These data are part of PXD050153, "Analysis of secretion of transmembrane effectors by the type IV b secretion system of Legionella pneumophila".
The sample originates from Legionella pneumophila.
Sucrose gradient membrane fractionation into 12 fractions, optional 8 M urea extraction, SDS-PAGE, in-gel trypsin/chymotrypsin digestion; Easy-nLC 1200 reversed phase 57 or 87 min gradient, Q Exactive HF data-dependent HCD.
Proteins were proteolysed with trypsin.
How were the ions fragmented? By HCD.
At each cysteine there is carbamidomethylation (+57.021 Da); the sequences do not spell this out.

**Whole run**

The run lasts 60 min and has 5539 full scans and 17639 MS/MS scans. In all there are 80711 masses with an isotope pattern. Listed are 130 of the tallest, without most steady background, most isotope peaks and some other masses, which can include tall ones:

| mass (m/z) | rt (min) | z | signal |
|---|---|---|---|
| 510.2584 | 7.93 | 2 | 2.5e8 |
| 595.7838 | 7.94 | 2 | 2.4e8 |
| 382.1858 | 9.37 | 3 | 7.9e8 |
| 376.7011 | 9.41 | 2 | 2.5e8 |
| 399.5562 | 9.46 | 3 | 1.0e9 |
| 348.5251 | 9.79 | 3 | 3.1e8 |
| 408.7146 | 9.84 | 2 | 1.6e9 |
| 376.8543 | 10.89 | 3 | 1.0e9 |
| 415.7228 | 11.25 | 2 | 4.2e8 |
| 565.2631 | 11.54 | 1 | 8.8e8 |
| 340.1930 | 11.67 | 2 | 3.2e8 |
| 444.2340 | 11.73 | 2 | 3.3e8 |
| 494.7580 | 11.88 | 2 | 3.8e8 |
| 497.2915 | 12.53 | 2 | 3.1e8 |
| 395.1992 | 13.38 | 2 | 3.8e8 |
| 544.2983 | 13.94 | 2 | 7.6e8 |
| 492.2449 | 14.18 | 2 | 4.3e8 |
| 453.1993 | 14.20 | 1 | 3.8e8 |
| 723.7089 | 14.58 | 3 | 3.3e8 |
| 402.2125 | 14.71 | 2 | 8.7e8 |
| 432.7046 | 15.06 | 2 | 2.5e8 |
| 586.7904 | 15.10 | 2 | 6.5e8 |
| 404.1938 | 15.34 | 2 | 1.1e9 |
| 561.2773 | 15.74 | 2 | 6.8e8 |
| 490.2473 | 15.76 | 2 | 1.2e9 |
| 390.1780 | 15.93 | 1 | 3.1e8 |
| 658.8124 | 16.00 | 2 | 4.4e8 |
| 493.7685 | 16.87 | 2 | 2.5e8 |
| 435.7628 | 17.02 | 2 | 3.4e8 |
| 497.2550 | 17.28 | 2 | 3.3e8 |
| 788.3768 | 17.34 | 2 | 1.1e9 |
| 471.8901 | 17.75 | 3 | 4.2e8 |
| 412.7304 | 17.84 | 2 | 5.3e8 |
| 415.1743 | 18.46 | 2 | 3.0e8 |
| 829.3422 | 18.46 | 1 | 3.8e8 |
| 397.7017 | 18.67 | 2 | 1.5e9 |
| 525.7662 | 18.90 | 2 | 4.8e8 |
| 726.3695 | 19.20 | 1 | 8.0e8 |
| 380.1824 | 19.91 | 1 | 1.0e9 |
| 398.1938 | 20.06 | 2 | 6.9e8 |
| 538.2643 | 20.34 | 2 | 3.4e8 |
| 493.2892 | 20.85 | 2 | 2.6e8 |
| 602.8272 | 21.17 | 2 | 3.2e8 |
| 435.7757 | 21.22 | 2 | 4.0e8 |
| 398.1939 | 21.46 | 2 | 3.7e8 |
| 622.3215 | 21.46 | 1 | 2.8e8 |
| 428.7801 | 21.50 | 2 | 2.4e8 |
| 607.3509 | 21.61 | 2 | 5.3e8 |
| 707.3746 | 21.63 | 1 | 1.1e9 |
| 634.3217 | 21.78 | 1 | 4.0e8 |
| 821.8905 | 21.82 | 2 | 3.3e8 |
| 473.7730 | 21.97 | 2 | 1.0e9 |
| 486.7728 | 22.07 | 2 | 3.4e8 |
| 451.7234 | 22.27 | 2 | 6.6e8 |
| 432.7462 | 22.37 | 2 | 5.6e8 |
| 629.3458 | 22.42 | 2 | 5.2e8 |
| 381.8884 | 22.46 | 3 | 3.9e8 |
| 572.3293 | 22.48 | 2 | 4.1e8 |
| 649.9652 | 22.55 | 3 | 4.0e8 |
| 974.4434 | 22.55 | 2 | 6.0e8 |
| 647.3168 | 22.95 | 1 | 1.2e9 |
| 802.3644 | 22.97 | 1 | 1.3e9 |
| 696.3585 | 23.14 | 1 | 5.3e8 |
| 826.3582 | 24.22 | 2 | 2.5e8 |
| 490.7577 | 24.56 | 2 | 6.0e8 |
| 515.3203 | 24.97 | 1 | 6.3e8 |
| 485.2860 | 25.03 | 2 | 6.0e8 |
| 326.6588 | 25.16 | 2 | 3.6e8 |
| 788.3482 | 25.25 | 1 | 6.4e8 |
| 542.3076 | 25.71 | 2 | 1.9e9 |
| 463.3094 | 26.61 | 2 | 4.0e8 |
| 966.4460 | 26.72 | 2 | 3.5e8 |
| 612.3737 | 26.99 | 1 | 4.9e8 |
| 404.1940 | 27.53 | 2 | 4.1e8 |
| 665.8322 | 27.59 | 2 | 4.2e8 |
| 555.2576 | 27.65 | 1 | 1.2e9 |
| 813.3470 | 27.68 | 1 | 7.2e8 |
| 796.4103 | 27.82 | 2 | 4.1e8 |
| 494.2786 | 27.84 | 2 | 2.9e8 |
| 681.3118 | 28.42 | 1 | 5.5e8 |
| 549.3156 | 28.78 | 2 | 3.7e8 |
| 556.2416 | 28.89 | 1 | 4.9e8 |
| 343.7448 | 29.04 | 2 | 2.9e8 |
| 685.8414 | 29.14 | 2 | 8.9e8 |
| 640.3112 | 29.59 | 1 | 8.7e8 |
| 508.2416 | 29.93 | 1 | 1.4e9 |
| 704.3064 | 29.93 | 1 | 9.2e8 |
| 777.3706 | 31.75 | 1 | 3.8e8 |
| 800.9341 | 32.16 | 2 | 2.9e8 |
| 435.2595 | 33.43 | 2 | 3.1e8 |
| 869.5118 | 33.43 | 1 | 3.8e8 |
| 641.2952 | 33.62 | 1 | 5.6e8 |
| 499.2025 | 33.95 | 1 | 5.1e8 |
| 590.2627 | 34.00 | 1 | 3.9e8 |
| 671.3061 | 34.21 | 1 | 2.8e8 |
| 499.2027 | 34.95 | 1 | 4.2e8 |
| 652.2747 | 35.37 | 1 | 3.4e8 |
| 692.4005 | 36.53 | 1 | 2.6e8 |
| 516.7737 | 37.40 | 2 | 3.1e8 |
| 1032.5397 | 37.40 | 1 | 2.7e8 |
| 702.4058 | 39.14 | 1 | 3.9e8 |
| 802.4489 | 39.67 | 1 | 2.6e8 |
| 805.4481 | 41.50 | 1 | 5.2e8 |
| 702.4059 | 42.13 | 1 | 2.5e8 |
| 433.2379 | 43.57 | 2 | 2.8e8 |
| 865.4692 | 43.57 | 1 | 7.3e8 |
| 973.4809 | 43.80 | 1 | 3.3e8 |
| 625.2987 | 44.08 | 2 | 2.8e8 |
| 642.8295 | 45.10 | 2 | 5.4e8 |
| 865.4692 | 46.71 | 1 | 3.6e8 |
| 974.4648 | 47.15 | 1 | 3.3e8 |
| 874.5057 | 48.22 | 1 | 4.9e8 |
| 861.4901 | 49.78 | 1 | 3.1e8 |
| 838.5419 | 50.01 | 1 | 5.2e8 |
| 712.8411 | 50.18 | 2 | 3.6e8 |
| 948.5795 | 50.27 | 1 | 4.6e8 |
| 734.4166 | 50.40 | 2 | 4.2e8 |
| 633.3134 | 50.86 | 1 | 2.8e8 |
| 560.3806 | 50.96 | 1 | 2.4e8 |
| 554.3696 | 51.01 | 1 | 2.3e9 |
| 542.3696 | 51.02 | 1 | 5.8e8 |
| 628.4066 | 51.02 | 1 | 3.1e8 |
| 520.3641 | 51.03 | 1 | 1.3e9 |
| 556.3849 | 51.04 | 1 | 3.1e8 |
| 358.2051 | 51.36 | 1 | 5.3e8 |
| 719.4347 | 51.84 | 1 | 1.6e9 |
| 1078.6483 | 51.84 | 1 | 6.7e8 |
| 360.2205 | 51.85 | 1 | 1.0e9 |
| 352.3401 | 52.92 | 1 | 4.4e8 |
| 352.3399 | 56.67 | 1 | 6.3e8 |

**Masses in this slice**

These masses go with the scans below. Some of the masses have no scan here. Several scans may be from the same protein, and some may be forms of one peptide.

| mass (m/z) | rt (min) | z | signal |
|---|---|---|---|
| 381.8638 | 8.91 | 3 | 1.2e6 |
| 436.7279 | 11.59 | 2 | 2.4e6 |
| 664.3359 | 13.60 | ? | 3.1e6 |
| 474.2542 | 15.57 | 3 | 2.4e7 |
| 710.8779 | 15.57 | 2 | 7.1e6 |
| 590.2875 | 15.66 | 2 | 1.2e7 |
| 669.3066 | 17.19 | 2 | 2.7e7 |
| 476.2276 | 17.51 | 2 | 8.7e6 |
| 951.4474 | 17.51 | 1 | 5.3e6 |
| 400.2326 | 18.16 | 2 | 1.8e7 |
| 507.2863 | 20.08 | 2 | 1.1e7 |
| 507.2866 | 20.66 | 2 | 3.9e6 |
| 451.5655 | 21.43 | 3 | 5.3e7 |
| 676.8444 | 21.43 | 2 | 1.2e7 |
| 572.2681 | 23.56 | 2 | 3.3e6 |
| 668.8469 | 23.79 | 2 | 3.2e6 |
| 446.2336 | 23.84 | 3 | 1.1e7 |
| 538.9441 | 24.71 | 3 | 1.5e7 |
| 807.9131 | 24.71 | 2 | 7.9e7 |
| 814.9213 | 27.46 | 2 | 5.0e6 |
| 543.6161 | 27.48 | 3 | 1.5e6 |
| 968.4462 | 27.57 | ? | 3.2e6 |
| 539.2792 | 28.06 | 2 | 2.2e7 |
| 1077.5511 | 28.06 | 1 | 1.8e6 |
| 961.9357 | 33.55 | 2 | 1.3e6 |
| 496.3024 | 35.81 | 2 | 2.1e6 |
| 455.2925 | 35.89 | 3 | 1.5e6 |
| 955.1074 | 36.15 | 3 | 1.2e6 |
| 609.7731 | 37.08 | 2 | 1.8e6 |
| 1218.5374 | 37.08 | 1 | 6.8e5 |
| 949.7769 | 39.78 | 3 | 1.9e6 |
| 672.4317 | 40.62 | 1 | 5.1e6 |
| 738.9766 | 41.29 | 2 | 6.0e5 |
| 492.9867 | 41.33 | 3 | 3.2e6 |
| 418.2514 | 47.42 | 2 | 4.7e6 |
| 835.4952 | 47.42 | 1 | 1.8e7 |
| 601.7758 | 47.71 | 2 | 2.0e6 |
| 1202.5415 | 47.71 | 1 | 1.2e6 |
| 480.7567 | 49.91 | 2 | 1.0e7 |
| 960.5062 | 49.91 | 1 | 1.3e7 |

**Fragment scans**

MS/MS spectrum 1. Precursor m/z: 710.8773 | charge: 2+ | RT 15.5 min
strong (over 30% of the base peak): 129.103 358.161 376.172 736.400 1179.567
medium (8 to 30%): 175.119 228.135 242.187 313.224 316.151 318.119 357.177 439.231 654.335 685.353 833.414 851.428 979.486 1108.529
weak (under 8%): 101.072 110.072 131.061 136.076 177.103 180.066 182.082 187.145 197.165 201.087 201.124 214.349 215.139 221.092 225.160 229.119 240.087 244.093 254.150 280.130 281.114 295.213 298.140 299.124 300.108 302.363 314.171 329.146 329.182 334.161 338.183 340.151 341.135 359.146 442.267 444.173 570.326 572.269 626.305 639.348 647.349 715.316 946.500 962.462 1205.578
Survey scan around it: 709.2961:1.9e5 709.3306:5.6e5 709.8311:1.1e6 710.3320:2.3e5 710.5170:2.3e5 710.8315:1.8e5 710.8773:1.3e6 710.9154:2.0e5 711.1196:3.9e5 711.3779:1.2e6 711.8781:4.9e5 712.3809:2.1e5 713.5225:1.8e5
ID: LKAEQDPSITYR
P(correct): 99%
Alternative assignments: none in contention
Source protein: Succinate dehydrogenase iron-sulfur subunit (JBJ86_08280, A0AAN5PJA6)
What each peak is:
mz,ion
101.072,Q immonium
136.076,Y immonium
175.119,y1
187.145,internal IT-CO
201.087,internal AE
201.124,internal SI
215.139,internal IT
225.160,b2-NH3
242.187,b2
244.093,internal QD
295.213,b3-H2O
313.224,b3
329.146,internal AEQ
329.182,internal KAE
338.183,y2
439.231,y3
442.267,b4
444.173,internal AEQD
570.326,b5
639.348,y5
654.335,y11 2+
685.353,b6
736.400,y6
833.414,y7-H2O
851.428,y7
962.462,y8-NH3
979.486,y8
1108.529,y9
1179.567,y10

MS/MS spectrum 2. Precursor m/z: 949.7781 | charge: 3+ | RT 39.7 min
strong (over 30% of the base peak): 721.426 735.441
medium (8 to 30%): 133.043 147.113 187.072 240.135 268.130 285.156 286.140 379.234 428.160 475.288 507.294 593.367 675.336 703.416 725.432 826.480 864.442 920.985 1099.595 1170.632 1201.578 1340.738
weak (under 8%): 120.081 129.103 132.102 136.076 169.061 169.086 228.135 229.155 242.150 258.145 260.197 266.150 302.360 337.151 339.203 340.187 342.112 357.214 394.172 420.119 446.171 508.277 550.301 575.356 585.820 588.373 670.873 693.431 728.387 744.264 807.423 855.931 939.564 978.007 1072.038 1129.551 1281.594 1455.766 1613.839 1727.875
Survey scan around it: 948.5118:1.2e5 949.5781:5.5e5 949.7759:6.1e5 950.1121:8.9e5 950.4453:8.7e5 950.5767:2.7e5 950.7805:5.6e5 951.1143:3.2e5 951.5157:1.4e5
ID: EGVCGSDGMNINGTN(deam)GLACITHISQLK
P(correct): 50%
Alternative assignments: EGVCGSDGMNINGTN(deam)GLACITHLSQLK (50%)
I/L variants: identical fragment masses.
Source protein: Succinate dehydrogenase iron-sulfur subunit (JBJ86_08280, A0AAN5PJA6)
What each peak is, taking the likeliest candidate:
mz,ion
129.103,y1-H2O
133.043,C(cam) immonium
147.113,y1
169.061,b2-H2O
187.072,b2
228.135,internal NI
242.150,internal QL
258.145,a3
260.197,y2
268.130,b3-H2O
285.156,internal ING
286.140,b3
420.119,internal CGSD
428.160,b4-H2O
446.171,b4
475.288,y4
550.301,y9 2+
585.820,y10 2+
588.373,y5
670.873,y12 2+
725.432,y6
728.387,y13 2+
744.264,b8-H2O
807.423,y15 2+
826.480,y7
855.931,y16-NH3 2+
864.442,y16 2+
920.985,y17 2+
939.564,y8
978.007,y18 2+
1072.038,y20 2+
1099.595,y9
1129.551,y21 2+
1170.632,y10
1201.578,y23 2+
1281.594,y24 2+
1340.738,y12
1455.766,y13
1613.839,y15
1727.875,y16

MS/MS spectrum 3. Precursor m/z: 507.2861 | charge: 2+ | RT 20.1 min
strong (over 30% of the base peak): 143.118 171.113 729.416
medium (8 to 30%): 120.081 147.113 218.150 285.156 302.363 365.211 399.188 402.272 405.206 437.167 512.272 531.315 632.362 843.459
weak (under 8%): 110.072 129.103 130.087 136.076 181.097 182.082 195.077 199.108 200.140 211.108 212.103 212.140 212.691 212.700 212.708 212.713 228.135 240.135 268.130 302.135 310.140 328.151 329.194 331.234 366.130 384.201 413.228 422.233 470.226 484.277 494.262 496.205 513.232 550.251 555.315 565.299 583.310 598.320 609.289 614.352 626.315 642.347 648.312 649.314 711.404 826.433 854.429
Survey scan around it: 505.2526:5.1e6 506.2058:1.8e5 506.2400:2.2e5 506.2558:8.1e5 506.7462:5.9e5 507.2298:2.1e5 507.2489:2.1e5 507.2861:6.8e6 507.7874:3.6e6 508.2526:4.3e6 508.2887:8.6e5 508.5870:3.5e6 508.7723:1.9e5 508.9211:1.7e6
ID: GLNPTQ(deam)AIAK
P(correct): 99%
Alternative assignments: none in contention
Source protein: Succinate dehydrogenase iron-sulfur subunit (JBJ86_08280, A0AAN5PJA6)
What each peak is:
mz,ion
129.103,y1-H2O
130.087,y1-NH3
143.118,a2
147.113,y1
171.113,b2
181.097,internal PT-H2O
199.108,internal PT
200.140,y2-H2O
212.103,internal NP
218.150,y2
228.135,internal LN
268.130,b3-NH3
285.156,b3
302.135,internal TQ(deam)A
310.140,internal PTQ(deam)-H2O
328.151,internal PTQ(deam)
331.234,y3
365.211,y7 2+
399.188,internal PTQ(deam)A
402.272,y4
413.228,y8-H2O 2+
422.233,y8 2+
512.272,internal PTQ(deam)AI
531.315,y5
583.310,internal PTQ(deam)AIA
614.352,y6-H2O
632.362,y6
711.404,y7-H2O
729.416,y7
826.433,y8-NH3
843.459,y8

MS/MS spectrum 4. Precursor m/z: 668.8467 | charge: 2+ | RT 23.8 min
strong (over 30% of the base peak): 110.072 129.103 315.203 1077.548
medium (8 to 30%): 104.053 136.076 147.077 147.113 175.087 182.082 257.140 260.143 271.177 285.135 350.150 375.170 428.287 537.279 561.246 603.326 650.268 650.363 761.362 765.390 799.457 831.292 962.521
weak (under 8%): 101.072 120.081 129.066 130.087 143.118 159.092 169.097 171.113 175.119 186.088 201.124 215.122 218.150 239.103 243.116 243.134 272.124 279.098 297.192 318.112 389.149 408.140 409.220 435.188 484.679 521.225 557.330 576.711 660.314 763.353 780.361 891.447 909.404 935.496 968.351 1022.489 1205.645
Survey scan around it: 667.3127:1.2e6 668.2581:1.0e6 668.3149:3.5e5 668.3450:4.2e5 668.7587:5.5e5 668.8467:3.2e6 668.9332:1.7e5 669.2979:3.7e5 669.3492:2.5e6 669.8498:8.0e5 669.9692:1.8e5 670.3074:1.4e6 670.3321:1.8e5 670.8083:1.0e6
ID: MKDYEIEIPAK
P(correct): 99%
Alternative assignments: none in contention
Source protein: Succinate dehydrogenase iron-sulfur subunit (JBJ86_08280, A0AAN5PJA6)
What each peak is:
mz,ion
104.053,M immonium
129.103,y1-H2O
130.087,y1-NH3
136.076,Y immonium
147.113,y1
201.124,y2-NH3
218.150,y2
243.116,b2-NH3
260.143,b2
297.192,y3-H2O
315.203,y3
375.170,b3
408.140,internal DYE
428.287,y4
521.225,internal DYEI
557.330,y5
603.326,y10 2+
780.361,b6
799.457,y7
909.404,b7
962.521,y8
1022.489,b8
1077.548,y9
1205.645,y10

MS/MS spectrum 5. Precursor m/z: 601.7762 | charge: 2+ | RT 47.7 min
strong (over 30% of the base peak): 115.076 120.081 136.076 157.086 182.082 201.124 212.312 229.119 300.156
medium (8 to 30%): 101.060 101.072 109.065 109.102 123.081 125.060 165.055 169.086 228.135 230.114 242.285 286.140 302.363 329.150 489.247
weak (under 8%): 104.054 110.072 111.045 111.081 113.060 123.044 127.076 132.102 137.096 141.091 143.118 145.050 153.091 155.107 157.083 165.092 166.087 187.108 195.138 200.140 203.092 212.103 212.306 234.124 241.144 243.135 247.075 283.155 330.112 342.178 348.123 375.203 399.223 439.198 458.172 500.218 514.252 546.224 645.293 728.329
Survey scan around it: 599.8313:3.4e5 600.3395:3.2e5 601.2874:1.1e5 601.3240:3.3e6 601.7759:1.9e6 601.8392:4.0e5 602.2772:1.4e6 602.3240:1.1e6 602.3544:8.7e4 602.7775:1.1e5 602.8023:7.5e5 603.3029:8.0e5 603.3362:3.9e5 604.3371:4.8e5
ID: DLAVDMTQFY
P(correct): 99%
Alternative assignments: none in contention
Source protein: Succinate dehydrogenase iron-sulfur subunit (JBJ86_08280, A0AAN5PJA6)
What each peak is:
mz,ion
101.072,Q immonium
104.054,M immonium
120.081,F immonium
136.076,Y immonium
182.082,y1
201.124,a2
212.103,internal TQ-H2O
229.119,b2
230.114,internal TQ
247.075,internal DM
286.140,internal AVD
300.156,b3
329.150,y2
330.112,internal DMT-H2O
348.123,internal DMT
399.223,b4
439.198,y3-H2O
514.252,b5
645.293,b6
728.329,b7-H2O

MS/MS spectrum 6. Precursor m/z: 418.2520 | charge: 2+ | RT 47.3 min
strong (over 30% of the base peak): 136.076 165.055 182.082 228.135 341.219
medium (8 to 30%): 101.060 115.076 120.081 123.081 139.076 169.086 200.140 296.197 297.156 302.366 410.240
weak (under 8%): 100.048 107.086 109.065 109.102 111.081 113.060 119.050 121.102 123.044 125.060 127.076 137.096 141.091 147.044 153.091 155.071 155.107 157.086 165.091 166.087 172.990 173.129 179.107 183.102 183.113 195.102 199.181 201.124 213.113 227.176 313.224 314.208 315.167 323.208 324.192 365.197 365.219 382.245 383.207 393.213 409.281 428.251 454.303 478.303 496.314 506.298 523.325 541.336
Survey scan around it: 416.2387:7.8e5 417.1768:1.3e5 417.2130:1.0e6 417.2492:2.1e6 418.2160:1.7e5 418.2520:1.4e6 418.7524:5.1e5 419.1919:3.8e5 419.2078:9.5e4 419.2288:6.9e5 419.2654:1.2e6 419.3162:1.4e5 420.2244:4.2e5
ID: NLILSIY
P(correct): 95%
Alternative assignments: none in contention
Source protein: Succinate dehydrogenase iron-sulfur subunit (JBJ86_08280, A0AAN5PJA6)
What each peak is:
mz,ion
136.076,Y immonium
173.129,internal LS-CO
182.082,y1
183.113,internal LS-H2O
199.181,internal LI-CO
200.140,a2
201.124,internal LS
227.176,internal LI
228.135,b2
296.197,internal ILS-H2O
313.224,a3
314.208,internal ILS
323.208,b3-H2O
324.192,b3-NH3
341.219,b3
454.303,b4
523.325,b5-H2O
541.336,b5

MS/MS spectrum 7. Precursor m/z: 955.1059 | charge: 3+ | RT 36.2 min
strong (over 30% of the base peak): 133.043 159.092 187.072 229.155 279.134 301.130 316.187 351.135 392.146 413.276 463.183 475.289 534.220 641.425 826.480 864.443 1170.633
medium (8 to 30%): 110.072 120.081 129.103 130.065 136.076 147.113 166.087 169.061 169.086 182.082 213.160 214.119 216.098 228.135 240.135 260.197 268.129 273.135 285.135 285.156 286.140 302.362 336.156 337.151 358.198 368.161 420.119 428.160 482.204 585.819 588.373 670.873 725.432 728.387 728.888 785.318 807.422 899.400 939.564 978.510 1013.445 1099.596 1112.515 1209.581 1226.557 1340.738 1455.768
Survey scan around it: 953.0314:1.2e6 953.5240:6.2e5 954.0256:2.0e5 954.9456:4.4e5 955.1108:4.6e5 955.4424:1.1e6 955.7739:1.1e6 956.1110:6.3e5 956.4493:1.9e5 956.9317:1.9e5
ID: EGVCGSDGM(ox)NINGTN(deam)GLACITHISQLK
P(correct): 50%
Alternative assignments: EGVCGSDGM(ox)NINGTN(deam)GLACITHLSQLK (50%)
I/L variants: identical fragment masses.
Source protein: Succinate dehydrogenase iron-sulfur subunit (JBJ86_08280, A0AAN5PJA6)
What each peak is, taking the likeliest candidate:
mz,ion
110.072,H immonium
129.103,y1-H2O
133.043,C(cam) immonium
147.113,y1
169.061,b2-H2O
187.072,b2
260.197,y2
268.129,b3-H2O
285.156,internal ING
286.140,b3
420.119,internal CGSD
428.160,b4-H2O
475.289,y4
585.819,y10 2+
588.373,y5
670.873,y12 2+
725.432,y6
728.387,y13 2+
728.888,y13 2+ isotope
807.422,y15 2+
826.480,y7
864.443,y16 2+
939.564,y8
1099.596,y9
1170.633,y10
1209.581,y23 2+
1340.738,y12
1455.768,y13

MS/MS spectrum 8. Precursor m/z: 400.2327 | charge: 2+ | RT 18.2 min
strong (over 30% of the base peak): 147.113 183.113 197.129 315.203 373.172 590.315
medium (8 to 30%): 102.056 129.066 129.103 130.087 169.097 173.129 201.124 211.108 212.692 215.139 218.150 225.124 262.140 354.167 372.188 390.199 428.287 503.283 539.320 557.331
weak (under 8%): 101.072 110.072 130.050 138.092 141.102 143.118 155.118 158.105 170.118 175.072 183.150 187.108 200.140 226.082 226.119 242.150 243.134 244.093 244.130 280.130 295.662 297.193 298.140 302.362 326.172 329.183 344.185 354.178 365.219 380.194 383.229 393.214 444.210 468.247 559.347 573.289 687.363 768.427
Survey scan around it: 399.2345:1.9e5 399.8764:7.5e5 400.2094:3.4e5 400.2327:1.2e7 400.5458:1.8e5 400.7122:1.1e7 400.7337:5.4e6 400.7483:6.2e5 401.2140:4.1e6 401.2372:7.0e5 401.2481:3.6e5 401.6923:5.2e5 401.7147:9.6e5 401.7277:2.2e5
Relative to scan 4, this peptide measures about 537.23 Da lighter. Shared peaks include scan 4's y1, y2, y3, y4 and y5. Moved by the same mass: that scan's b6 to 243.134 (b2 here).
ID: EIEIPAK
P(correct): 99%
Alternative assignments: none in contention
Source protein: Succinate dehydrogenase iron-sulfur subunit (JBJ86_08280, A0AAN5PJA6)
What each peak is:
mz,ion
102.056,a1
129.103,y1-H2O
130.087,y1-NH3
147.113,y1
200.140,y2-H2O
201.124,y2-NH3
215.139,a2
218.150,y2
225.124,b2-H2O
243.134,b2
297.193,y3-H2O
315.203,y3
344.185,a3
354.167,b3-H2O
428.287,y4
539.320,y5-H2O
557.331,y5

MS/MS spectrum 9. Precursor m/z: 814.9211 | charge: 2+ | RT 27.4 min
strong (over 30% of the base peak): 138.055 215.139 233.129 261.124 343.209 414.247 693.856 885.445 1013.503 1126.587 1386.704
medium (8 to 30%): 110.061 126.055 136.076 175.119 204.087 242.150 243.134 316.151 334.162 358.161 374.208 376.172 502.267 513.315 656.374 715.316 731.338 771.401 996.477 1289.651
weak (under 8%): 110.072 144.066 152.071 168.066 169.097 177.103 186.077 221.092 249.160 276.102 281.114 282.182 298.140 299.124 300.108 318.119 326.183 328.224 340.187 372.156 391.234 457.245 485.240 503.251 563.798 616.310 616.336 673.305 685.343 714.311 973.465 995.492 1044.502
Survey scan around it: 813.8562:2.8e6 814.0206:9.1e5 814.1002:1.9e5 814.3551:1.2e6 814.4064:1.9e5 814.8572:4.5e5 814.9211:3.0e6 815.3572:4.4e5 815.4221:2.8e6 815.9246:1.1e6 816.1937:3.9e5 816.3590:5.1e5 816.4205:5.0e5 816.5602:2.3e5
ID: IEPYLQNDE(me)VAPAR
P(correct): 90%
Alternative assignments: none in contention
Source protein: Succinate dehydrogenase iron-sulfur subunit (JBJ86_08280, A0AAN5PJA6)
What each peak is:
mz,ion
136.076,Y immonium
169.097,internal AP
175.119,y1
215.139,a2
233.129,internal PY-CO
242.150,internal LQ
243.134,b2
261.124,internal PY
326.183,y3-NH3
340.187,b3
343.209,y3
358.161,internal DE(me)V
374.208,internal PYL
414.247,y4
485.240,b4-H2O
502.267,internal PYLQ
503.251,b4
513.315,y5
563.798,y10 2+
616.310,internal PYLQN
616.336,b5
656.374,y6
685.343,y12-NH3 2+
693.856,y12 2+
731.338,internal PYLQND
771.401,y7
885.445,y8
973.465,b8
995.492,y9-H2O
996.477,y9-NH3
1013.503,y9
1126.587,y10
1289.651,y11
1386.704,y12

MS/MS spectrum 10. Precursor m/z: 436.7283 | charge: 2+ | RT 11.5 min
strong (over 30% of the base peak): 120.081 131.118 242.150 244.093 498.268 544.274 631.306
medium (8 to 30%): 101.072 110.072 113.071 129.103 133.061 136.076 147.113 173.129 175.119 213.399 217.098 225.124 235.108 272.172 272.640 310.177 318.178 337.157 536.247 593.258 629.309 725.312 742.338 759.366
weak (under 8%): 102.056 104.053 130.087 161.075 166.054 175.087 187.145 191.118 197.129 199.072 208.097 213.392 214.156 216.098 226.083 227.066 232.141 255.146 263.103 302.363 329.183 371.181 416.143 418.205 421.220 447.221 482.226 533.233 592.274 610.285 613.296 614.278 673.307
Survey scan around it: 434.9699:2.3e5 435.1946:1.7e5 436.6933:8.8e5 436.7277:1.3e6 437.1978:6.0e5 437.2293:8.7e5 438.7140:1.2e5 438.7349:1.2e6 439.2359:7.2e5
ID: LQSPEE(me)R
P(correct): 85%
Alternative assignments: none in contention
Source protein: Succinate dehydrogenase iron-sulfur subunit (JBJ86_08280, A0AAN5PJA6)
What each peak is:
mz,ion
101.072,Q immonium
102.056,E immonium
175.119,y1
214.156,a2
225.124,b2-NH3
242.150,b2
272.640,y4 2+
318.178,y2
329.183,b3
371.181,y6-H2O 2+
447.221,y3
544.274,y4
613.296,y5-H2O
614.278,y5-NH3
631.306,y5
742.338,y6-NH3
759.366,y6

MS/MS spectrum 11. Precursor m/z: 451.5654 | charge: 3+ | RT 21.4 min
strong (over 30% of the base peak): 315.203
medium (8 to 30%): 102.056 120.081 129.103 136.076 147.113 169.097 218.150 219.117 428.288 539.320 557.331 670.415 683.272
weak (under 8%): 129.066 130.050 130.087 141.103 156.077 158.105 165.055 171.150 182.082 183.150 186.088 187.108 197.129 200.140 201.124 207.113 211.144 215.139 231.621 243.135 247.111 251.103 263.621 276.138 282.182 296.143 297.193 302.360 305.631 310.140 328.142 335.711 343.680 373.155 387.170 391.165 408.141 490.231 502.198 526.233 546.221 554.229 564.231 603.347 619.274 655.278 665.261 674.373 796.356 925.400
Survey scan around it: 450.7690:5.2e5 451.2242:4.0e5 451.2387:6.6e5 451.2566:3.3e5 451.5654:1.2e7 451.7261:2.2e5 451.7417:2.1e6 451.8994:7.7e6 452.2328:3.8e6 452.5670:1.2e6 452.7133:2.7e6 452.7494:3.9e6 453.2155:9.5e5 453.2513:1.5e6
Against scan 4, this peptide measures about 16.00 Da heavier. Shared peaks include that scan's y1, y2, y3, y4 and y5. Moved by the same mass: scan 4's b2 to 276.138, b3 to 391.165, b6 to 796.356, b7 to 925.400.
ID: M(ox)KDYEIEIPAK
P(correct): 99%
Alternative assignments: none in contention
Source protein: Succinate dehydrogenase iron-sulfur subunit (JBJ86_08280, A0AAN5PJA6)
What each peak is:
mz,ion
102.056,E immonium
129.103,y1-H2O
130.087,y1-NH3
136.076,Y immonium
141.103,internal PA-CO
147.113,y1
158.105,y3 2+
169.097,internal PA
183.150,internal IP-CO
200.140,y2-H2O
201.124,y2-NH3
211.144,internal IP
215.139,internal EI-CO
218.150,y2
243.135,internal EI
276.138,b2
282.182,internal IPA
297.193,y3-H2O
315.203,y3
335.711,y6 2+
373.155,b3-H2O
391.165,b3
408.141,internal DYE
428.288,y4
490.231,b4-CH4SO
526.233,a4
539.320,y5-H2O
554.229,b4
557.331,y5
619.274,b5-CH4SO
655.278,a5
665.261,b5-H2O
670.415,y6
683.272,b5
796.356,b6
925.400,b7

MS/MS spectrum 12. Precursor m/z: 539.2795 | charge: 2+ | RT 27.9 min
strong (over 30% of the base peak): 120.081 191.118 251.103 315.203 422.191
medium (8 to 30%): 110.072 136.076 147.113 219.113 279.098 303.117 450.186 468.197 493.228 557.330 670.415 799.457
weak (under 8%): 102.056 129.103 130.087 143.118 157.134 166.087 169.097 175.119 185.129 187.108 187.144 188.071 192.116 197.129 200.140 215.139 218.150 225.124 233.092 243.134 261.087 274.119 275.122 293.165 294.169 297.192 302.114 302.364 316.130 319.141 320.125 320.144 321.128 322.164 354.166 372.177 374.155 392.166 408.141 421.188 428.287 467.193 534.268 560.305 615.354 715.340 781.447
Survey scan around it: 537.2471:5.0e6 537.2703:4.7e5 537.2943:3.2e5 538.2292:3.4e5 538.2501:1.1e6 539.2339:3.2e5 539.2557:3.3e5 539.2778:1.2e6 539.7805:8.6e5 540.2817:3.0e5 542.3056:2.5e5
Compared with scan 4, this peptide measures about 259.13 Da lighter. Recurring here: scan 4's y1, y2, y3, y4, y5 and y7.
ID: DYEIEIPAK
P(correct): 99%
Alternative assignments: none in contention
Source protein: Succinate dehydrogenase iron-sulfur subunit (JBJ86_08280, A0AAN5PJA6)
What each peak is:
mz,ion
102.056,E immonium
129.103,y1-H2O
130.087,y1-NH3
136.076,Y immonium
147.113,y1
200.140,y2-H2O
218.150,y2
251.103,a2
261.087,b2-H2O
279.098,b2
297.192,y3-H2O
315.203,y3
354.166,internal EIE-H2O
372.177,internal EIE
408.141,b3
428.287,y4
557.330,y5
670.415,y6
781.447,y7-H2O
799.457,y7

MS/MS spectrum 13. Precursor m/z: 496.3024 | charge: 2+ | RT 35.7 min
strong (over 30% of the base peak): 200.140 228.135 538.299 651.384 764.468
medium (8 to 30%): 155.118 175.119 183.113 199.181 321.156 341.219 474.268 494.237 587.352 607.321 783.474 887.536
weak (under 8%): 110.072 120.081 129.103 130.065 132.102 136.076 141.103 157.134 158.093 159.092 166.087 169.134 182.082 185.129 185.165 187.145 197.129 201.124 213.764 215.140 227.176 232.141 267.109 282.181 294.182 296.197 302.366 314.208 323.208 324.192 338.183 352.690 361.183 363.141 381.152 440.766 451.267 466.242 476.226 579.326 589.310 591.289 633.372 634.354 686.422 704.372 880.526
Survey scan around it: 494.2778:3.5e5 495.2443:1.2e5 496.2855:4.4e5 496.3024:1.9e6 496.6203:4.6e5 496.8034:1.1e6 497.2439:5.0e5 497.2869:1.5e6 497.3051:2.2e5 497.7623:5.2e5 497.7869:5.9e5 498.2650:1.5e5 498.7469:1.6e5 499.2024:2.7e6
Compared with scan 6, the neutral mass is about 156.10 Da heavier. Shared peaks include that scan's b2 and b3. Shifted by that mass: scan 6's y1 to 338.183 (y2 here).
ID: NLILSIYR
P(correct): 99%
Alternative assignments: none in contention
Source protein: Succinate dehydrogenase iron-sulfur subunit (JBJ86_08280, A0AAN5PJA6)
What each peak is:
mz,ion
136.076,Y immonium
158.093,y1-NH3
175.119,y1
183.113,internal LS-H2O
199.181,internal LI-CO
200.140,a2
201.124,internal LS
227.176,internal LI
228.135,b2
296.197,internal ILS-H2O
314.208,internal ILS
321.156,y2-NH3
323.208,b3-H2O
324.192,b3-NH3
338.183,y2
341.219,b3
451.267,y3
538.299,y4
633.372,y5-H2O
634.354,y5-NH3
651.384,y5
764.468,y6

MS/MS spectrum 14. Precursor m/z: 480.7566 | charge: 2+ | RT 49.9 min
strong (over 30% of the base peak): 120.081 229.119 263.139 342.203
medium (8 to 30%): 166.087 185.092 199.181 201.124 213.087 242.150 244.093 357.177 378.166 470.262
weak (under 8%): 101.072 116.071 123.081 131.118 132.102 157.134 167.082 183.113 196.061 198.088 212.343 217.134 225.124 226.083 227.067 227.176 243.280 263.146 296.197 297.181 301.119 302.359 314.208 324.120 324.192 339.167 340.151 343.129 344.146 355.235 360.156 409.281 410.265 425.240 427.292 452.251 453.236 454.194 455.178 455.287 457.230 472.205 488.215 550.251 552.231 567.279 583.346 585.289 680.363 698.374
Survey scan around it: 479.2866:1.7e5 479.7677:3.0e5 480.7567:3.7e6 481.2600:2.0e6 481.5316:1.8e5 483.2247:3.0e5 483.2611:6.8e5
ID: LDLLQDPF
P(correct): 99%
Alternative assignments: none in contention
Source protein: Succinate dehydrogenase iron-sulfur subunit (JBJ86_08280, A0AAN5PJA6)
What each peak is:
mz,ion
101.072,Q immonium
120.081,F immonium
166.087,y1
185.092,internal DP-CO
199.181,internal LL-CO
201.124,a2
213.087,internal DP
227.176,internal LL
229.119,b2
242.150,internal LQ
244.093,internal QD
263.139,y2
314.208,a3
324.192,b3-H2O
342.203,b3
355.235,internal LLQ
357.177,internal LQD
360.156,y3-H2O
378.166,y3
427.292,a4
455.287,b4
470.262,internal DLLQ
488.215,y4-H2O
583.346,b5
680.363,b6-H2O
698.374,b6

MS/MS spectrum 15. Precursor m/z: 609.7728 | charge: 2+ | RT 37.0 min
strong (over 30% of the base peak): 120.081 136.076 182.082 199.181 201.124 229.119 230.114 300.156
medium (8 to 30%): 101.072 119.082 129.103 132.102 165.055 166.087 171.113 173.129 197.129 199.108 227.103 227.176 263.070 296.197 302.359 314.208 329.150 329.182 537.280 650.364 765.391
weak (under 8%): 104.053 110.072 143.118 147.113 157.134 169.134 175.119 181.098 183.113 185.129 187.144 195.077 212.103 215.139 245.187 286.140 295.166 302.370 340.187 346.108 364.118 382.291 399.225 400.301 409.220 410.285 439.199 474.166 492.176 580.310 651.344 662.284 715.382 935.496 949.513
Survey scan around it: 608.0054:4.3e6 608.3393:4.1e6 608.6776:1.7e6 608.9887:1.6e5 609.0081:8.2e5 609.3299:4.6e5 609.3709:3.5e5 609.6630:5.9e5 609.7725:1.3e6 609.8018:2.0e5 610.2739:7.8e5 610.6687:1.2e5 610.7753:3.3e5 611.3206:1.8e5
Compared with scan 5, this peptide measures about 15.99 Da heavier. Shared peaks include scan 5's b2, b3, b4, y1 and y2.
ID: DLAVDM(ox)TQFY
P(correct): 99%
Alternative assignments: none in contention
Source protein: Succinate dehydrogenase iron-sulfur subunit (JBJ86_08280, A0AAN5PJA6)
What each peak is:
mz,ion
101.072,Q immonium
104.053,M immonium
120.081,F immonium
136.076,Y immonium
143.118,internal AV-CO
157.134,internal LA-CO
171.113,internal AV
182.082,y1
185.129,internal LA
201.124,a2
212.103,internal TQ-H2O
229.119,b2
230.114,internal TQ
263.070,internal DM(ox)
286.140,internal AVD
300.156,b3
329.150,y2
346.108,internal DM(ox)T-H2O
364.118,internal DM(ox)T
399.225,b4
439.199,y3-H2O
492.176,internal DM(ox)TQ

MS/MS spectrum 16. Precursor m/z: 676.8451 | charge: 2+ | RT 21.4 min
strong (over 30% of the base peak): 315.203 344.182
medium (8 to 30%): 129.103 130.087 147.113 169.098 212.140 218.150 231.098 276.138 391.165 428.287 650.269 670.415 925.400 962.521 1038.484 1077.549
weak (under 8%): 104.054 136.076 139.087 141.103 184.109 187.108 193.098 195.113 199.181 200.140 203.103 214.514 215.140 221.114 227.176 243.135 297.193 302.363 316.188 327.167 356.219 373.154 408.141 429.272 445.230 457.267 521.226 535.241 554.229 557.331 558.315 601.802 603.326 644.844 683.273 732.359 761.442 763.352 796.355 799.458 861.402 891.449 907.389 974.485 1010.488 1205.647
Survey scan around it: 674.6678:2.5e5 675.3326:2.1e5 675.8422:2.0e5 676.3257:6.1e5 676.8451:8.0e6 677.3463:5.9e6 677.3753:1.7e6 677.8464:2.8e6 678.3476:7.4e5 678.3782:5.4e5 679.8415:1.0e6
The same neutral mass as scan 11, at another charge and at about the same time. Recurring here: scan 11's b6, b7, y1, y2, y3, y4, y5 and y6.
ID: M(ox)KDYEIEIPAK
P(correct): 99%
Alternative assignments: none in contention
Source protein: Succinate dehydrogenase iron-sulfur subunit (JBJ86_08280, A0AAN5PJA6)
What each peak is:
mz,ion
104.054,M immonium
129.103,y1-H2O
130.087,y1-NH3
136.076,Y immonium
141.103,internal PA-CO
147.113,y1
169.098,internal PA
200.140,y2-H2O
212.140,b2-CH4SO
215.140,internal EI-CO
218.150,y2
243.135,internal EI
276.138,b2
297.193,y3-H2O
315.203,y3
327.167,b3-CH4SO
356.219,internal IEI
373.154,b3-H2O
391.165,b3
408.141,internal DYE
428.287,y4
521.226,internal DYEI
535.241,internal YEIE
554.229,b4
557.331,y5
603.326,y10 2+
644.844,precursor-CH4SO 2+
670.415,y6
683.273,b5
732.359,b6-CH4SO
796.355,b6
799.458,y7
861.402,b7-CH4SO
907.389,b7-H2O
925.400,b7
962.521,y8
974.485,b8-CH4SO
1010.488,a8
1038.484,b8
1077.549,y9
1205.647,y10

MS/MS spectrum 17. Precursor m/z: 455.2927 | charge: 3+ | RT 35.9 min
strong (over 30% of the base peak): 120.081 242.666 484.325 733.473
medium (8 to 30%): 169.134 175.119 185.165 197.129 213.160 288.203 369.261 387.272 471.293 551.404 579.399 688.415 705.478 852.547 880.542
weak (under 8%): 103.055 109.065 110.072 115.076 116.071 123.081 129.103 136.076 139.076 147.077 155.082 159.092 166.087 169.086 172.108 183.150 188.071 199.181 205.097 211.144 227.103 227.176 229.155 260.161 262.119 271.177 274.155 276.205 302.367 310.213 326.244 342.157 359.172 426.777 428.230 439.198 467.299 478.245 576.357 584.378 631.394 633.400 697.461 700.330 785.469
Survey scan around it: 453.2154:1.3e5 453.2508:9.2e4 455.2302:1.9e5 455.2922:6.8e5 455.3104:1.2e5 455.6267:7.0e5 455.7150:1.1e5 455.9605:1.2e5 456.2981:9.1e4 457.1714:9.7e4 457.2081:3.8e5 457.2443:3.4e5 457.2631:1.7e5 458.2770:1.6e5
ID: VIRPLPGFPVIR
P(correct): 99%
Alternative assignments: none in contention
Source protein: Succinate dehydrogenase iron-sulfur subunit (JBJ86_08280, A0AAN5PJA6)
What each peak is:
mz,ion
120.081,F immonium
155.082,internal PG
169.134,internal PV-CO
175.119,y1
183.150,internal PL-CO
185.165,a2
197.129,internal PV
205.097,internal GF
211.144,internal PL
213.160,b2
242.666,y4 2+
271.177,y2-NH3
288.203,y2
310.213,internal PVI
369.261,b3
387.272,y3
467.299,y4-NH3
484.325,y4
551.404,a5
576.357,y10 2+
579.399,b5
631.394,y5
688.415,y6
705.478,a7
733.473,b7
785.469,y7
852.547,a8
880.542,b8

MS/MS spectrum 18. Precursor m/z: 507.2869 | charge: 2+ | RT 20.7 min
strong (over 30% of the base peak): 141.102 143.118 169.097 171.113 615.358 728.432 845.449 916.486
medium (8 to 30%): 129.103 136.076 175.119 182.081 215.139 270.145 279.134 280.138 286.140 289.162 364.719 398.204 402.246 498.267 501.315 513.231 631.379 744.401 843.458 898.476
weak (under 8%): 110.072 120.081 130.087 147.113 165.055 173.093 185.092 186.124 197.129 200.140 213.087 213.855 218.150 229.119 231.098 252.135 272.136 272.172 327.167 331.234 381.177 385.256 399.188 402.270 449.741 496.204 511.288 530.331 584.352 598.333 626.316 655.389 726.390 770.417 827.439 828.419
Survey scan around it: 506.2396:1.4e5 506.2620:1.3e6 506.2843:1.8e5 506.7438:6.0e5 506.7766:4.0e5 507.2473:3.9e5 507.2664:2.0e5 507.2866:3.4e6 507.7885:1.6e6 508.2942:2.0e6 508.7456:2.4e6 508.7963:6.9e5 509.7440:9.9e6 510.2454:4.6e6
Same precursor as scan 3. A modification may sit on another residue here, which would move the fragments between the two sites. Recurring here: scan 3's b2, y1, y2, y3, y4 and y8.
ID: GLN(deam)PTQAIAK
P(correct): 99%
Alternative assignments: none in contention
Source protein: Succinate dehydrogenase iron-sulfur subunit (JBJ86_08280, A0AAN5PJA6)
What each peak is:
mz,ion
129.103,y1-H2O
130.087,y1-NH3
143.118,a2
147.113,y1
171.113,b2
200.140,y2-H2O
218.150,y2
286.140,b3
327.167,internal PTQ
331.234,y3
364.719,y7 2+
398.204,internal PTQA
402.270,y4
511.288,internal PTQAI
530.331,y5
631.379,y6
728.432,y7
843.458,y8

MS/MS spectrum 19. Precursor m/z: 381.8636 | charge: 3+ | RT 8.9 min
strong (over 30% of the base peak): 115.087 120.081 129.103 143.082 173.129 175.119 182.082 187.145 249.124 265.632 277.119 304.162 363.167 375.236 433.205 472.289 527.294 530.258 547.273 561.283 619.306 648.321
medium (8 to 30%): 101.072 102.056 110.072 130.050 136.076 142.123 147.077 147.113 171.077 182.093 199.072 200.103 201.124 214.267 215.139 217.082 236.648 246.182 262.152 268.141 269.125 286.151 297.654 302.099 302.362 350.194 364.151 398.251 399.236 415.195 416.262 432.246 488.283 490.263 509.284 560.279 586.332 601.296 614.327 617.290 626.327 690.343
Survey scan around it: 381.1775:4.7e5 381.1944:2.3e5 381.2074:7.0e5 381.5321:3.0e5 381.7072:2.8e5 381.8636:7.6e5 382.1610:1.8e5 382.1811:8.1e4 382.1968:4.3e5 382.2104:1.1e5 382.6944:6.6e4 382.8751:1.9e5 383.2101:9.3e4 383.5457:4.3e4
ID: ERLQSPEER
P(correct): 99%
Alternative assignments: none in contention
Source protein: Succinate dehydrogenase iron-sulfur subunit (JBJ86_08280, A0AAN5PJA6)
What each peak is:
mz,ion
101.072,Q immonium
102.056,a1
175.119,y1
265.632,y4 2+
268.141,b2-H2O
269.125,b2-NH3
286.151,b2
304.162,y2
398.251,internal RLQ
399.236,b3
415.195,y3-H2O
433.205,y3
509.284,b4-H2O
527.294,b4
530.258,y4
586.332,a5
614.327,b5
617.290,y5

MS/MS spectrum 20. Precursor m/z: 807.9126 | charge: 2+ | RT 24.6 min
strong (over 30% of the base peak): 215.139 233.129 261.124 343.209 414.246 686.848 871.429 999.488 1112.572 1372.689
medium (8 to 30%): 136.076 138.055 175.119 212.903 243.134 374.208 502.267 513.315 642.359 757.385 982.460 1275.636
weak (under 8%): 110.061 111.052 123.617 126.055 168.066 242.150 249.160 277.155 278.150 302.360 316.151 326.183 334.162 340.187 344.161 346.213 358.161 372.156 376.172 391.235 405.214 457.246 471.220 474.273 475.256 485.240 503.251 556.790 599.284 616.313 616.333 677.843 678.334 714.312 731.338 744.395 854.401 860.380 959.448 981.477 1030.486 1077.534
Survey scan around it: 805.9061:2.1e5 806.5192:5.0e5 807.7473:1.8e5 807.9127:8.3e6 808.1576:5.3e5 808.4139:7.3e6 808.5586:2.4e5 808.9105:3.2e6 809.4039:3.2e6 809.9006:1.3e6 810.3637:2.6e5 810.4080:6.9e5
Against scan 9, this peptide measures about 14.02 Da lighter. Shared peaks include that scan's b2, b3, b4, b5, y1, y3, y4 and y5. Moved by the same mass: that scan's y6 to 642.359, y7 to 757.385, y8 to 871.429, y9 to 999.488, y10 to 1112.572.
ID: IEPYLQNDEVAPAR
P(correct): 99%
Alternative assignments: none in contention
Source protein: Succinate dehydrogenase iron-sulfur subunit (JBJ86_08280, A0AAN5PJA6)
What each peak is:
mz,ion
136.076,Y immonium
175.119,y1
215.139,a2
233.129,internal PY-CO
242.150,internal LQ
243.134,b2
249.160,internal YL-CO
261.124,internal PY
277.155,internal YL
326.183,y3-NH3
340.187,b3
343.209,y3
374.208,internal PYL
405.214,internal YLQ
414.246,y4
471.220,internal LQND
475.256,a4
485.240,b4-H2O
502.267,internal PYLQ
503.251,b4
513.315,y5
556.790,y10 2+
616.313,internal PYLQN
616.333,b5
642.359,y6
677.843,y12-H2O 2+
678.334,y12-NH3 2+
686.848,y12 2+
731.338,internal PYLQND
744.395,b6
757.385,y7
854.401,y8-NH3
871.429,y8
981.477,y9-H2O
982.460,y9-NH3
999.488,y9
1112.572,y10
1275.636,y11
1372.689,y12

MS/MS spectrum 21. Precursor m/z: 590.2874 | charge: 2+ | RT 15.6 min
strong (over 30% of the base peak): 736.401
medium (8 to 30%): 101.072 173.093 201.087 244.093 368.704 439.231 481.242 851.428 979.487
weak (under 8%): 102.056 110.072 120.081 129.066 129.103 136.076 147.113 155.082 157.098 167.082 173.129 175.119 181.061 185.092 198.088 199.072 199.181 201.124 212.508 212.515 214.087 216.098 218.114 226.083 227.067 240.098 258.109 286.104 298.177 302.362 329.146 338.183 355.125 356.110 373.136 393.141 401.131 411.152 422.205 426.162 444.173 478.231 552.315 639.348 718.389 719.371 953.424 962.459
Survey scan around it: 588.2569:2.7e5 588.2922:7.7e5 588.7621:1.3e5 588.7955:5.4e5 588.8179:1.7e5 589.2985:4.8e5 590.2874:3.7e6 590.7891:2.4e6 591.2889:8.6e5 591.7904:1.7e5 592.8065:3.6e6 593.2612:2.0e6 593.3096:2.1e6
Relative to scan 1, this peptide measures about 241.18 Da lighter. Recurring here: scan 1's y1, y2, y3, y5, y6, y7 and y8. Shifted by that mass: that scan's b4 to 201.087 (b2 here), b5 to 329.146 (b3 here), b6 to 444.173 (b4 here).
ID: AEQDPSITYR
P(correct): 99%
Alternative assignments: none in contention
Source protein: Succinate dehydrogenase iron-sulfur subunit (JBJ86_08280, A0AAN5PJA6)
What each peak is:
mz,ion
101.072,Q immonium
102.056,E immonium
136.076,Y immonium
157.098,internal PS-CO
167.082,internal PS-H2O
173.093,a2
173.129,internal SI-CO
175.119,y1
185.092,internal PS
201.087,b2
201.124,internal SI
216.098,internal QD-CO
240.098,internal EQ-H2O
244.093,internal QD
258.109,internal EQ
298.177,internal PSI
329.146,b3
338.183,y2
355.125,internal EQD-H2O
368.704,y6 2+
373.136,internal EQD
422.205,y3-NH3
426.162,b4-H2O
439.231,y3
444.173,b4
481.242,y8-H2O 2+
552.315,y4
639.348,y5
718.389,y6-H2O
719.371,y6-NH3
736.401,y6
851.428,y7
962.459,y8-NH3
979.487,y8

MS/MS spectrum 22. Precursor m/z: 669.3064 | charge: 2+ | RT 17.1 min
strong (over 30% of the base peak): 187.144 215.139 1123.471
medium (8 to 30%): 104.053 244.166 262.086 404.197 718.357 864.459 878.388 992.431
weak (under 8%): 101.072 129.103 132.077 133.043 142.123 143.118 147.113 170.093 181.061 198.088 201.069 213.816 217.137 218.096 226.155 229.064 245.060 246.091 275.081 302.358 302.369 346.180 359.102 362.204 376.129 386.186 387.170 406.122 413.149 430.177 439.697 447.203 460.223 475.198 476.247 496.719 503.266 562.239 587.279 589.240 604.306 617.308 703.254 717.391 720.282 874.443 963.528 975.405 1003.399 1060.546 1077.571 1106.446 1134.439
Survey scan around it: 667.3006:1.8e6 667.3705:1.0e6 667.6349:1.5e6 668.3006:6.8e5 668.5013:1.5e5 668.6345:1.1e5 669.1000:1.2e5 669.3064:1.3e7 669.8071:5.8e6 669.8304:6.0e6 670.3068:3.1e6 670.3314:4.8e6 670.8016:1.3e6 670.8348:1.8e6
ID: TIMNCTNVCPK
P(correct): 99%
Alternative assignments: none in contention
Source protein: Succinate dehydrogenase iron-sulfur subunit (JBJ86_08280, A0AAN5PJA6)
What each peak is:
mz,ion
104.053,M immonium
129.103,y1-H2O
133.043,C(cam) immonium
147.113,y1
187.144,a2
215.139,b2
218.096,internal MN-CO
226.155,y2-H2O
244.166,y2
246.091,internal MN
275.081,internal NC
346.180,b3
386.186,y3-H2O
387.170,y3-NH3
404.197,y3
406.122,internal MNC
439.697,y7 2+
460.223,b4
496.719,y8 2+
503.266,y4
562.239,y9 2+
617.308,y5
718.357,y6
878.388,y7
975.405,y8-NH3
992.431,y8
1106.446,y9-NH3
1123.471,y9
Apparently also in the isolation window: NM(ox)NVFIQNSQK, 2+, precursor 669.83. Ions: b2 262.086, y3 362.204, b3 376.129, b4 475.198, y4 476.247, y5 604.306, y6 717.391, y7 864.459, y8 963.528, y9 1077.571

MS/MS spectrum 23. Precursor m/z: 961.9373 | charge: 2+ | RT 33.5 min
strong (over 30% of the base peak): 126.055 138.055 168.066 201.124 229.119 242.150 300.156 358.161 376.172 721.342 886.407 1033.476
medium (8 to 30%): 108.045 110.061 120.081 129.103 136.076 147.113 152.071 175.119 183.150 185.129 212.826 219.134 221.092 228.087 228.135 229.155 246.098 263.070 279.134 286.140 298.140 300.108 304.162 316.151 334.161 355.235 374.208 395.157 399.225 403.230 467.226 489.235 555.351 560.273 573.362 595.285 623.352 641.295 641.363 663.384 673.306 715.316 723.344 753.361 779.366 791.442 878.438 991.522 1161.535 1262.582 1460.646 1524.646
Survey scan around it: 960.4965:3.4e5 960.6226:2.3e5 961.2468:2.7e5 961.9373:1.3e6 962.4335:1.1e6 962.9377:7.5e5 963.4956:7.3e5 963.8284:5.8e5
Compared with scan 15, this peptide measures about 704.33 Da heavier. The peaks in common include that scan's b2, b3 and b4. Shifted by that mass: that scan's y1 to 886.407 (y6 here), y2 to 1033.476 (y7 here).
ID: DLAVDM(ox)TQFYQQYER
P(correct): 99%
Alternative assignments: none in contention
Source protein: Succinate dehydrogenase iron-sulfur subunit (JBJ86_08280, A0AAN5PJA6)
What each peak is:
mz,ion
120.081,F immonium
136.076,Y immonium
175.119,y1
201.124,a2
229.119,b2
286.140,internal AVD
300.156,b3
304.162,y2
399.225,b4
467.226,y3
595.285,y4
723.344,y5
886.407,y6
1033.476,y7
1161.535,y8
1262.582,y9
1460.646,y11-CH4SO
1524.646,y11

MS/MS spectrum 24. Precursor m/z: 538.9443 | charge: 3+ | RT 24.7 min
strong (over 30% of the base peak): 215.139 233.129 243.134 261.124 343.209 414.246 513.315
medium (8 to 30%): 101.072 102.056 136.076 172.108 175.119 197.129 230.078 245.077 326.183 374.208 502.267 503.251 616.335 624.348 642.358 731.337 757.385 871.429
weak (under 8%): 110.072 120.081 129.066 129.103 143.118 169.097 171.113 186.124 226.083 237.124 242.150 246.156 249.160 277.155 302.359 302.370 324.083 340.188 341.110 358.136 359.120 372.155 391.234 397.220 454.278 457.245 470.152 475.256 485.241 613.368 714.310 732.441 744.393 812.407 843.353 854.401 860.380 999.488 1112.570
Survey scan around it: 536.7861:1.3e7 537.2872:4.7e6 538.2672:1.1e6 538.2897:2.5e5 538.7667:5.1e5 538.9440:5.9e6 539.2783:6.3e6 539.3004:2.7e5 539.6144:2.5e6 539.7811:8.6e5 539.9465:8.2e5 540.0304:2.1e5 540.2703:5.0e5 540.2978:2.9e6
The same neutral mass as scan 20, at another charge and at about the same time. The peaks in common include scan 20's y3, y4, y5, y6, y7, y8, y9 and y10.
ID: IEPYLQNDEVAPAR
P(correct): 99%
Alternative assignments: none in contention
Source protein: Succinate dehydrogenase iron-sulfur subunit (JBJ86_08280, A0AAN5PJA6)
What each peak is:
mz,ion
101.072,Q immonium
102.056,E immonium
136.076,Y immonium
143.118,internal VA-CO
169.097,internal AP
171.113,internal VA
172.108,y3 2+
175.119,y1
215.139,a2
230.078,internal ND
233.129,internal PY-CO
242.150,internal LQ
243.134,b2
245.077,internal DE
246.156,y2
249.160,internal YL-CO
261.124,internal PY
277.155,internal YL
326.183,y3-NH3
340.188,b3
341.110,internal NDE-H2O
343.209,y3
358.136,internal QND
359.120,internal NDE
374.208,internal PYL
397.220,y4-NH3
414.246,y4
475.256,a4
485.241,b4-H2O
502.267,internal PYLQ
503.251,b4
513.315,y5
616.335,b5
624.348,y6-H2O
642.358,y6
731.337,internal PYLQND
744.393,b6
757.385,y7
854.401,y8-NH3
871.429,y8
999.488,y9
1112.570,y10

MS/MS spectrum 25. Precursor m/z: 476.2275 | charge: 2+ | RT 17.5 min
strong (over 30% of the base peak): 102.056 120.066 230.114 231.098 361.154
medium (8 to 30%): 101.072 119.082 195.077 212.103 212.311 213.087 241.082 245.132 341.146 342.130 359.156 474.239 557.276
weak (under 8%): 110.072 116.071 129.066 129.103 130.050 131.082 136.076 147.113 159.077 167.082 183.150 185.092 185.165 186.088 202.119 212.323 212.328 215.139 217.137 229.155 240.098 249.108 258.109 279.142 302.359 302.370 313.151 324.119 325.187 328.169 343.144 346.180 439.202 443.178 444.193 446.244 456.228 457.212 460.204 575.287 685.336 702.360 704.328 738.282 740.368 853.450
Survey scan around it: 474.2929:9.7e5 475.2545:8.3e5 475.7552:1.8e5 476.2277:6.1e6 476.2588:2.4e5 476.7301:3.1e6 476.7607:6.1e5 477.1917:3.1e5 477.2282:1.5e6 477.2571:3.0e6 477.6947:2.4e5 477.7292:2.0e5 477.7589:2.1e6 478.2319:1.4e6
ID: TQMLTQET
P(correct): 99%
Alternative assignments: none in contention
Source protein: Succinate dehydrogenase iron-sulfur subunit (JBJ86_08280, A0AAN5PJA6)
What each peak is:
mz,ion
101.072,Q immonium
102.056,y1-H2O
120.066,y1
202.119,a2
212.103,b2-H2O
213.087,b2-NH3
215.139,internal LT
217.137,internal ML-CO
230.114,b2
231.098,y2-H2O
240.098,internal QE-H2O
245.132,internal ML
249.108,y2
258.109,internal QE
328.169,internal MLT-H2O
343.144,b3-H2O
346.180,internal MLT
359.156,y3-H2O
361.154,b3
446.244,a4
456.228,b4-H2O
457.212,b4-NH3
460.204,y4-H2O
474.239,b4
557.276,b5-H2O
575.287,b5
685.336,b6-H2O
704.328,y6-H2O

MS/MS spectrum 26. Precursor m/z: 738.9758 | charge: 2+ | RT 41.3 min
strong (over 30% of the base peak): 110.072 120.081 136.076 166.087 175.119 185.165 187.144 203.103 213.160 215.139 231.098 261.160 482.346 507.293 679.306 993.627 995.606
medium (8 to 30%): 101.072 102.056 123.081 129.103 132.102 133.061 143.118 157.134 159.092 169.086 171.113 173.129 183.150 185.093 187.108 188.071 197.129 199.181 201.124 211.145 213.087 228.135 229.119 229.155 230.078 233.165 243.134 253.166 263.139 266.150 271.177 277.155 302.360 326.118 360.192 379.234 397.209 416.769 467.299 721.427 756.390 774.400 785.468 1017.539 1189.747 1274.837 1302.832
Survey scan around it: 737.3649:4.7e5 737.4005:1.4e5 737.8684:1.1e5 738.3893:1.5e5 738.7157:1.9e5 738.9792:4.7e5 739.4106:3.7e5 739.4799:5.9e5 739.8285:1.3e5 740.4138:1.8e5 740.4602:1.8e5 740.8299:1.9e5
Against scan 17, this peptide measures about 113.08 Da heavier. The peaks in common include that scan's y1 and y7. Moved by the same mass: scan 17's b3 to 482.346 (b4 here), b8 to 993.627 (b9 here).
ID: IVIRPLPGFPVIR
P(correct): 99%
Alternative assignments: none in contention
Source protein: Succinate dehydrogenase iron-sulfur subunit (JBJ86_08280, A0AAN5PJA6)
What each peak is:
mz,ion
120.081,F immonium
175.119,y1
185.165,a2
213.160,b2
271.177,y2-NH3
467.299,y4-NH3
482.346,b4
785.468,y7
993.627,b9
995.606,y9
1189.747,b11
1274.837,a12
1302.832,b12

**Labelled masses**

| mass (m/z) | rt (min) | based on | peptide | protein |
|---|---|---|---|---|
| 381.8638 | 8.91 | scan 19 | ERLQSPEER | Succinate dehydrogenase iron-sulfur subunit (A0AAN5PJA6) |
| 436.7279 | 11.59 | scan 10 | LQSPEE(me)R | Succinate dehydrogenase iron-sulfur subunit (A0AAN5PJA6) |
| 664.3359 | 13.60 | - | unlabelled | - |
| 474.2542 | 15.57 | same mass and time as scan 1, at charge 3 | LKAEQDPSITYR | Succinate dehydrogenase iron-sulfur subunit (A0AAN5PJA6) |
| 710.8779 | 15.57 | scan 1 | LKAEQDPSITYR | Succinate dehydrogenase iron-sulfur subunit (A0AAN5PJA6) |
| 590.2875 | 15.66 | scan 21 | AEQDPSITYR | Succinate dehydrogenase iron-sulfur subunit (A0AAN5PJA6) |
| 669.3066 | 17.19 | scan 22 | TIMNCTNVCPK | Succinate dehydrogenase iron-sulfur subunit (A0AAN5PJA6) |
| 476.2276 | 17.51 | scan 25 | TQMLTQET | Succinate dehydrogenase iron-sulfur subunit (A0AAN5PJA6) |
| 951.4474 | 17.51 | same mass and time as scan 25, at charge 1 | TQMLTQET | Succinate dehydrogenase iron-sulfur subunit (A0AAN5PJA6) |
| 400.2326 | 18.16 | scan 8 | EIEIPAK | Succinate dehydrogenase iron-sulfur subunit (A0AAN5PJA6) |
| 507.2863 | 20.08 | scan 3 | GLNPTQ(deam)AIAK | Succinate dehydrogenase iron-sulfur subunit (A0AAN5PJA6) |
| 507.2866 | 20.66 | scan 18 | GLN(deam)PTQAIAK | Succinate dehydrogenase iron-sulfur subunit (A0AAN5PJA6) |
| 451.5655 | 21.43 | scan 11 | M(ox)KDYEIEIPAK | Succinate dehydrogenase iron-sulfur subunit (A0AAN5PJA6) |
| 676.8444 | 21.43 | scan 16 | M(ox)KDYEIEIPAK | Succinate dehydrogenase iron-sulfur subunit (A0AAN5PJA6) |
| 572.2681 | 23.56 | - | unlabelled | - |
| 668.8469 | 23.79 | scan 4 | MKDYEIEIPAK | Succinate dehydrogenase iron-sulfur subunit (A0AAN5PJA6) |
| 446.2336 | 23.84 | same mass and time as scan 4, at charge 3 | MKDYEIEIPAK | Succinate dehydrogenase iron-sulfur subunit (A0AAN5PJA6) |
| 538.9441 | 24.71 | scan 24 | IEPYLQNDEVAPAR | Succinate dehydrogenase iron-sulfur subunit (A0AAN5PJA6) |
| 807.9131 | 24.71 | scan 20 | IEPYLQNDEVAPAR | Succinate dehydrogenase iron-sulfur subunit (A0AAN5PJA6) |
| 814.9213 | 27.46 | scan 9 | IEPYLQNDE(me)VAPAR | Succinate dehydrogenase iron-sulfur subunit (A0AAN5PJA6) |
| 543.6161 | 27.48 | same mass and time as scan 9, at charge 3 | IEPYLQNDE(me)VAPAR | Succinate dehydrogenase iron-sulfur subunit (A0AAN5PJA6) |
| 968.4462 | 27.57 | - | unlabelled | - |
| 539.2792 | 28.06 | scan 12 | DYEIEIPAK | Succinate dehydrogenase iron-sulfur subunit (A0AAN5PJA6) |
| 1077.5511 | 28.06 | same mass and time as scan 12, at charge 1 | DYEIEIPAK | Succinate dehydrogenase iron-sulfur subunit (A0AAN5PJA6) |
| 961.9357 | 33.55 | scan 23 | DLAVDM(ox)TQFYQQYER | Succinate dehydrogenase iron-sulfur subunit (A0AAN5PJA6) |
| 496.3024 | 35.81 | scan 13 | NLILSIYR | Succinate dehydrogenase iron-sulfur subunit (A0AAN5PJA6) |
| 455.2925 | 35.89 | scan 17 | VIRPLPGFPVIR | Succinate dehydrogenase iron-sulfur subunit (A0AAN5PJA6) |
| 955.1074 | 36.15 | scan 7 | EGVCGSDGM(ox)NINGTN(deam)GLACITHISQLK (I or L uncertain) | Succinate dehydrogenase iron-sulfur subunit (A0AAN5PJA6) |
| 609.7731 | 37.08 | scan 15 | DLAVDM(ox)TQFY | Succinate dehydrogenase iron-sulfur subunit (A0AAN5PJA6) |
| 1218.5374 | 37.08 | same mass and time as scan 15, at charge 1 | DLAVDM(ox)TQFY | Succinate dehydrogenase iron-sulfur subunit (A0AAN5PJA6) |
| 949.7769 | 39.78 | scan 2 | EGVCGSDGMNINGTN(deam)GLACITHISQLK (I or L uncertain) | Succinate dehydrogenase iron-sulfur subunit (A0AAN5PJA6) |
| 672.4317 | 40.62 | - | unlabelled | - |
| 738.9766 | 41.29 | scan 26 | IVIRPLPGFPVIR | Succinate dehydrogenase iron-sulfur subunit (A0AAN5PJA6) |
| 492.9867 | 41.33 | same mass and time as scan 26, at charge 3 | IVIRPLPGFPVIR | Succinate dehydrogenase iron-sulfur subunit (A0AAN5PJA6) |
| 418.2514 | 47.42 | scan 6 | NLILSIY | Succinate dehydrogenase iron-sulfur subunit (A0AAN5PJA6) |
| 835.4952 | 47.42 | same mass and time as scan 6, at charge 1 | NLILSIY | Succinate dehydrogenase iron-sulfur subunit (A0AAN5PJA6) |
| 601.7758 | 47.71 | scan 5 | DLAVDMTQFY | Succinate dehydrogenase iron-sulfur subunit (A0AAN5PJA6) |
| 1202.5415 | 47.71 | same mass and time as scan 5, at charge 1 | DLAVDMTQFY | Succinate dehydrogenase iron-sulfur subunit (A0AAN5PJA6) |
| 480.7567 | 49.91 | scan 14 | LDLLQDPF | Succinate dehydrogenase iron-sulfur subunit (A0AAN5PJA6) |
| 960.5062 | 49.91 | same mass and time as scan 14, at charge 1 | LDLLQDPF | Succinate dehydrogenase iron-sulfur subunit (A0AAN5PJA6) |

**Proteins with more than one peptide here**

- Scans 1, 2, 3, 4, 5, 6, 7, 8, 9, 10, 11, 12, 13, 14, 15, 16, 17, 18, 19, 20, 21, 22, 23, 24, 25 and 26: 19 peptides of Succinate dehydrogenase iron-sulfur subunit (JBJ86_08280, A0AAN5PJA6). These scans cover residues 6-13, 24-34, 46-57, 62-88, 92-142, 196-203, 210-230 and 233-240 of its 240 residues.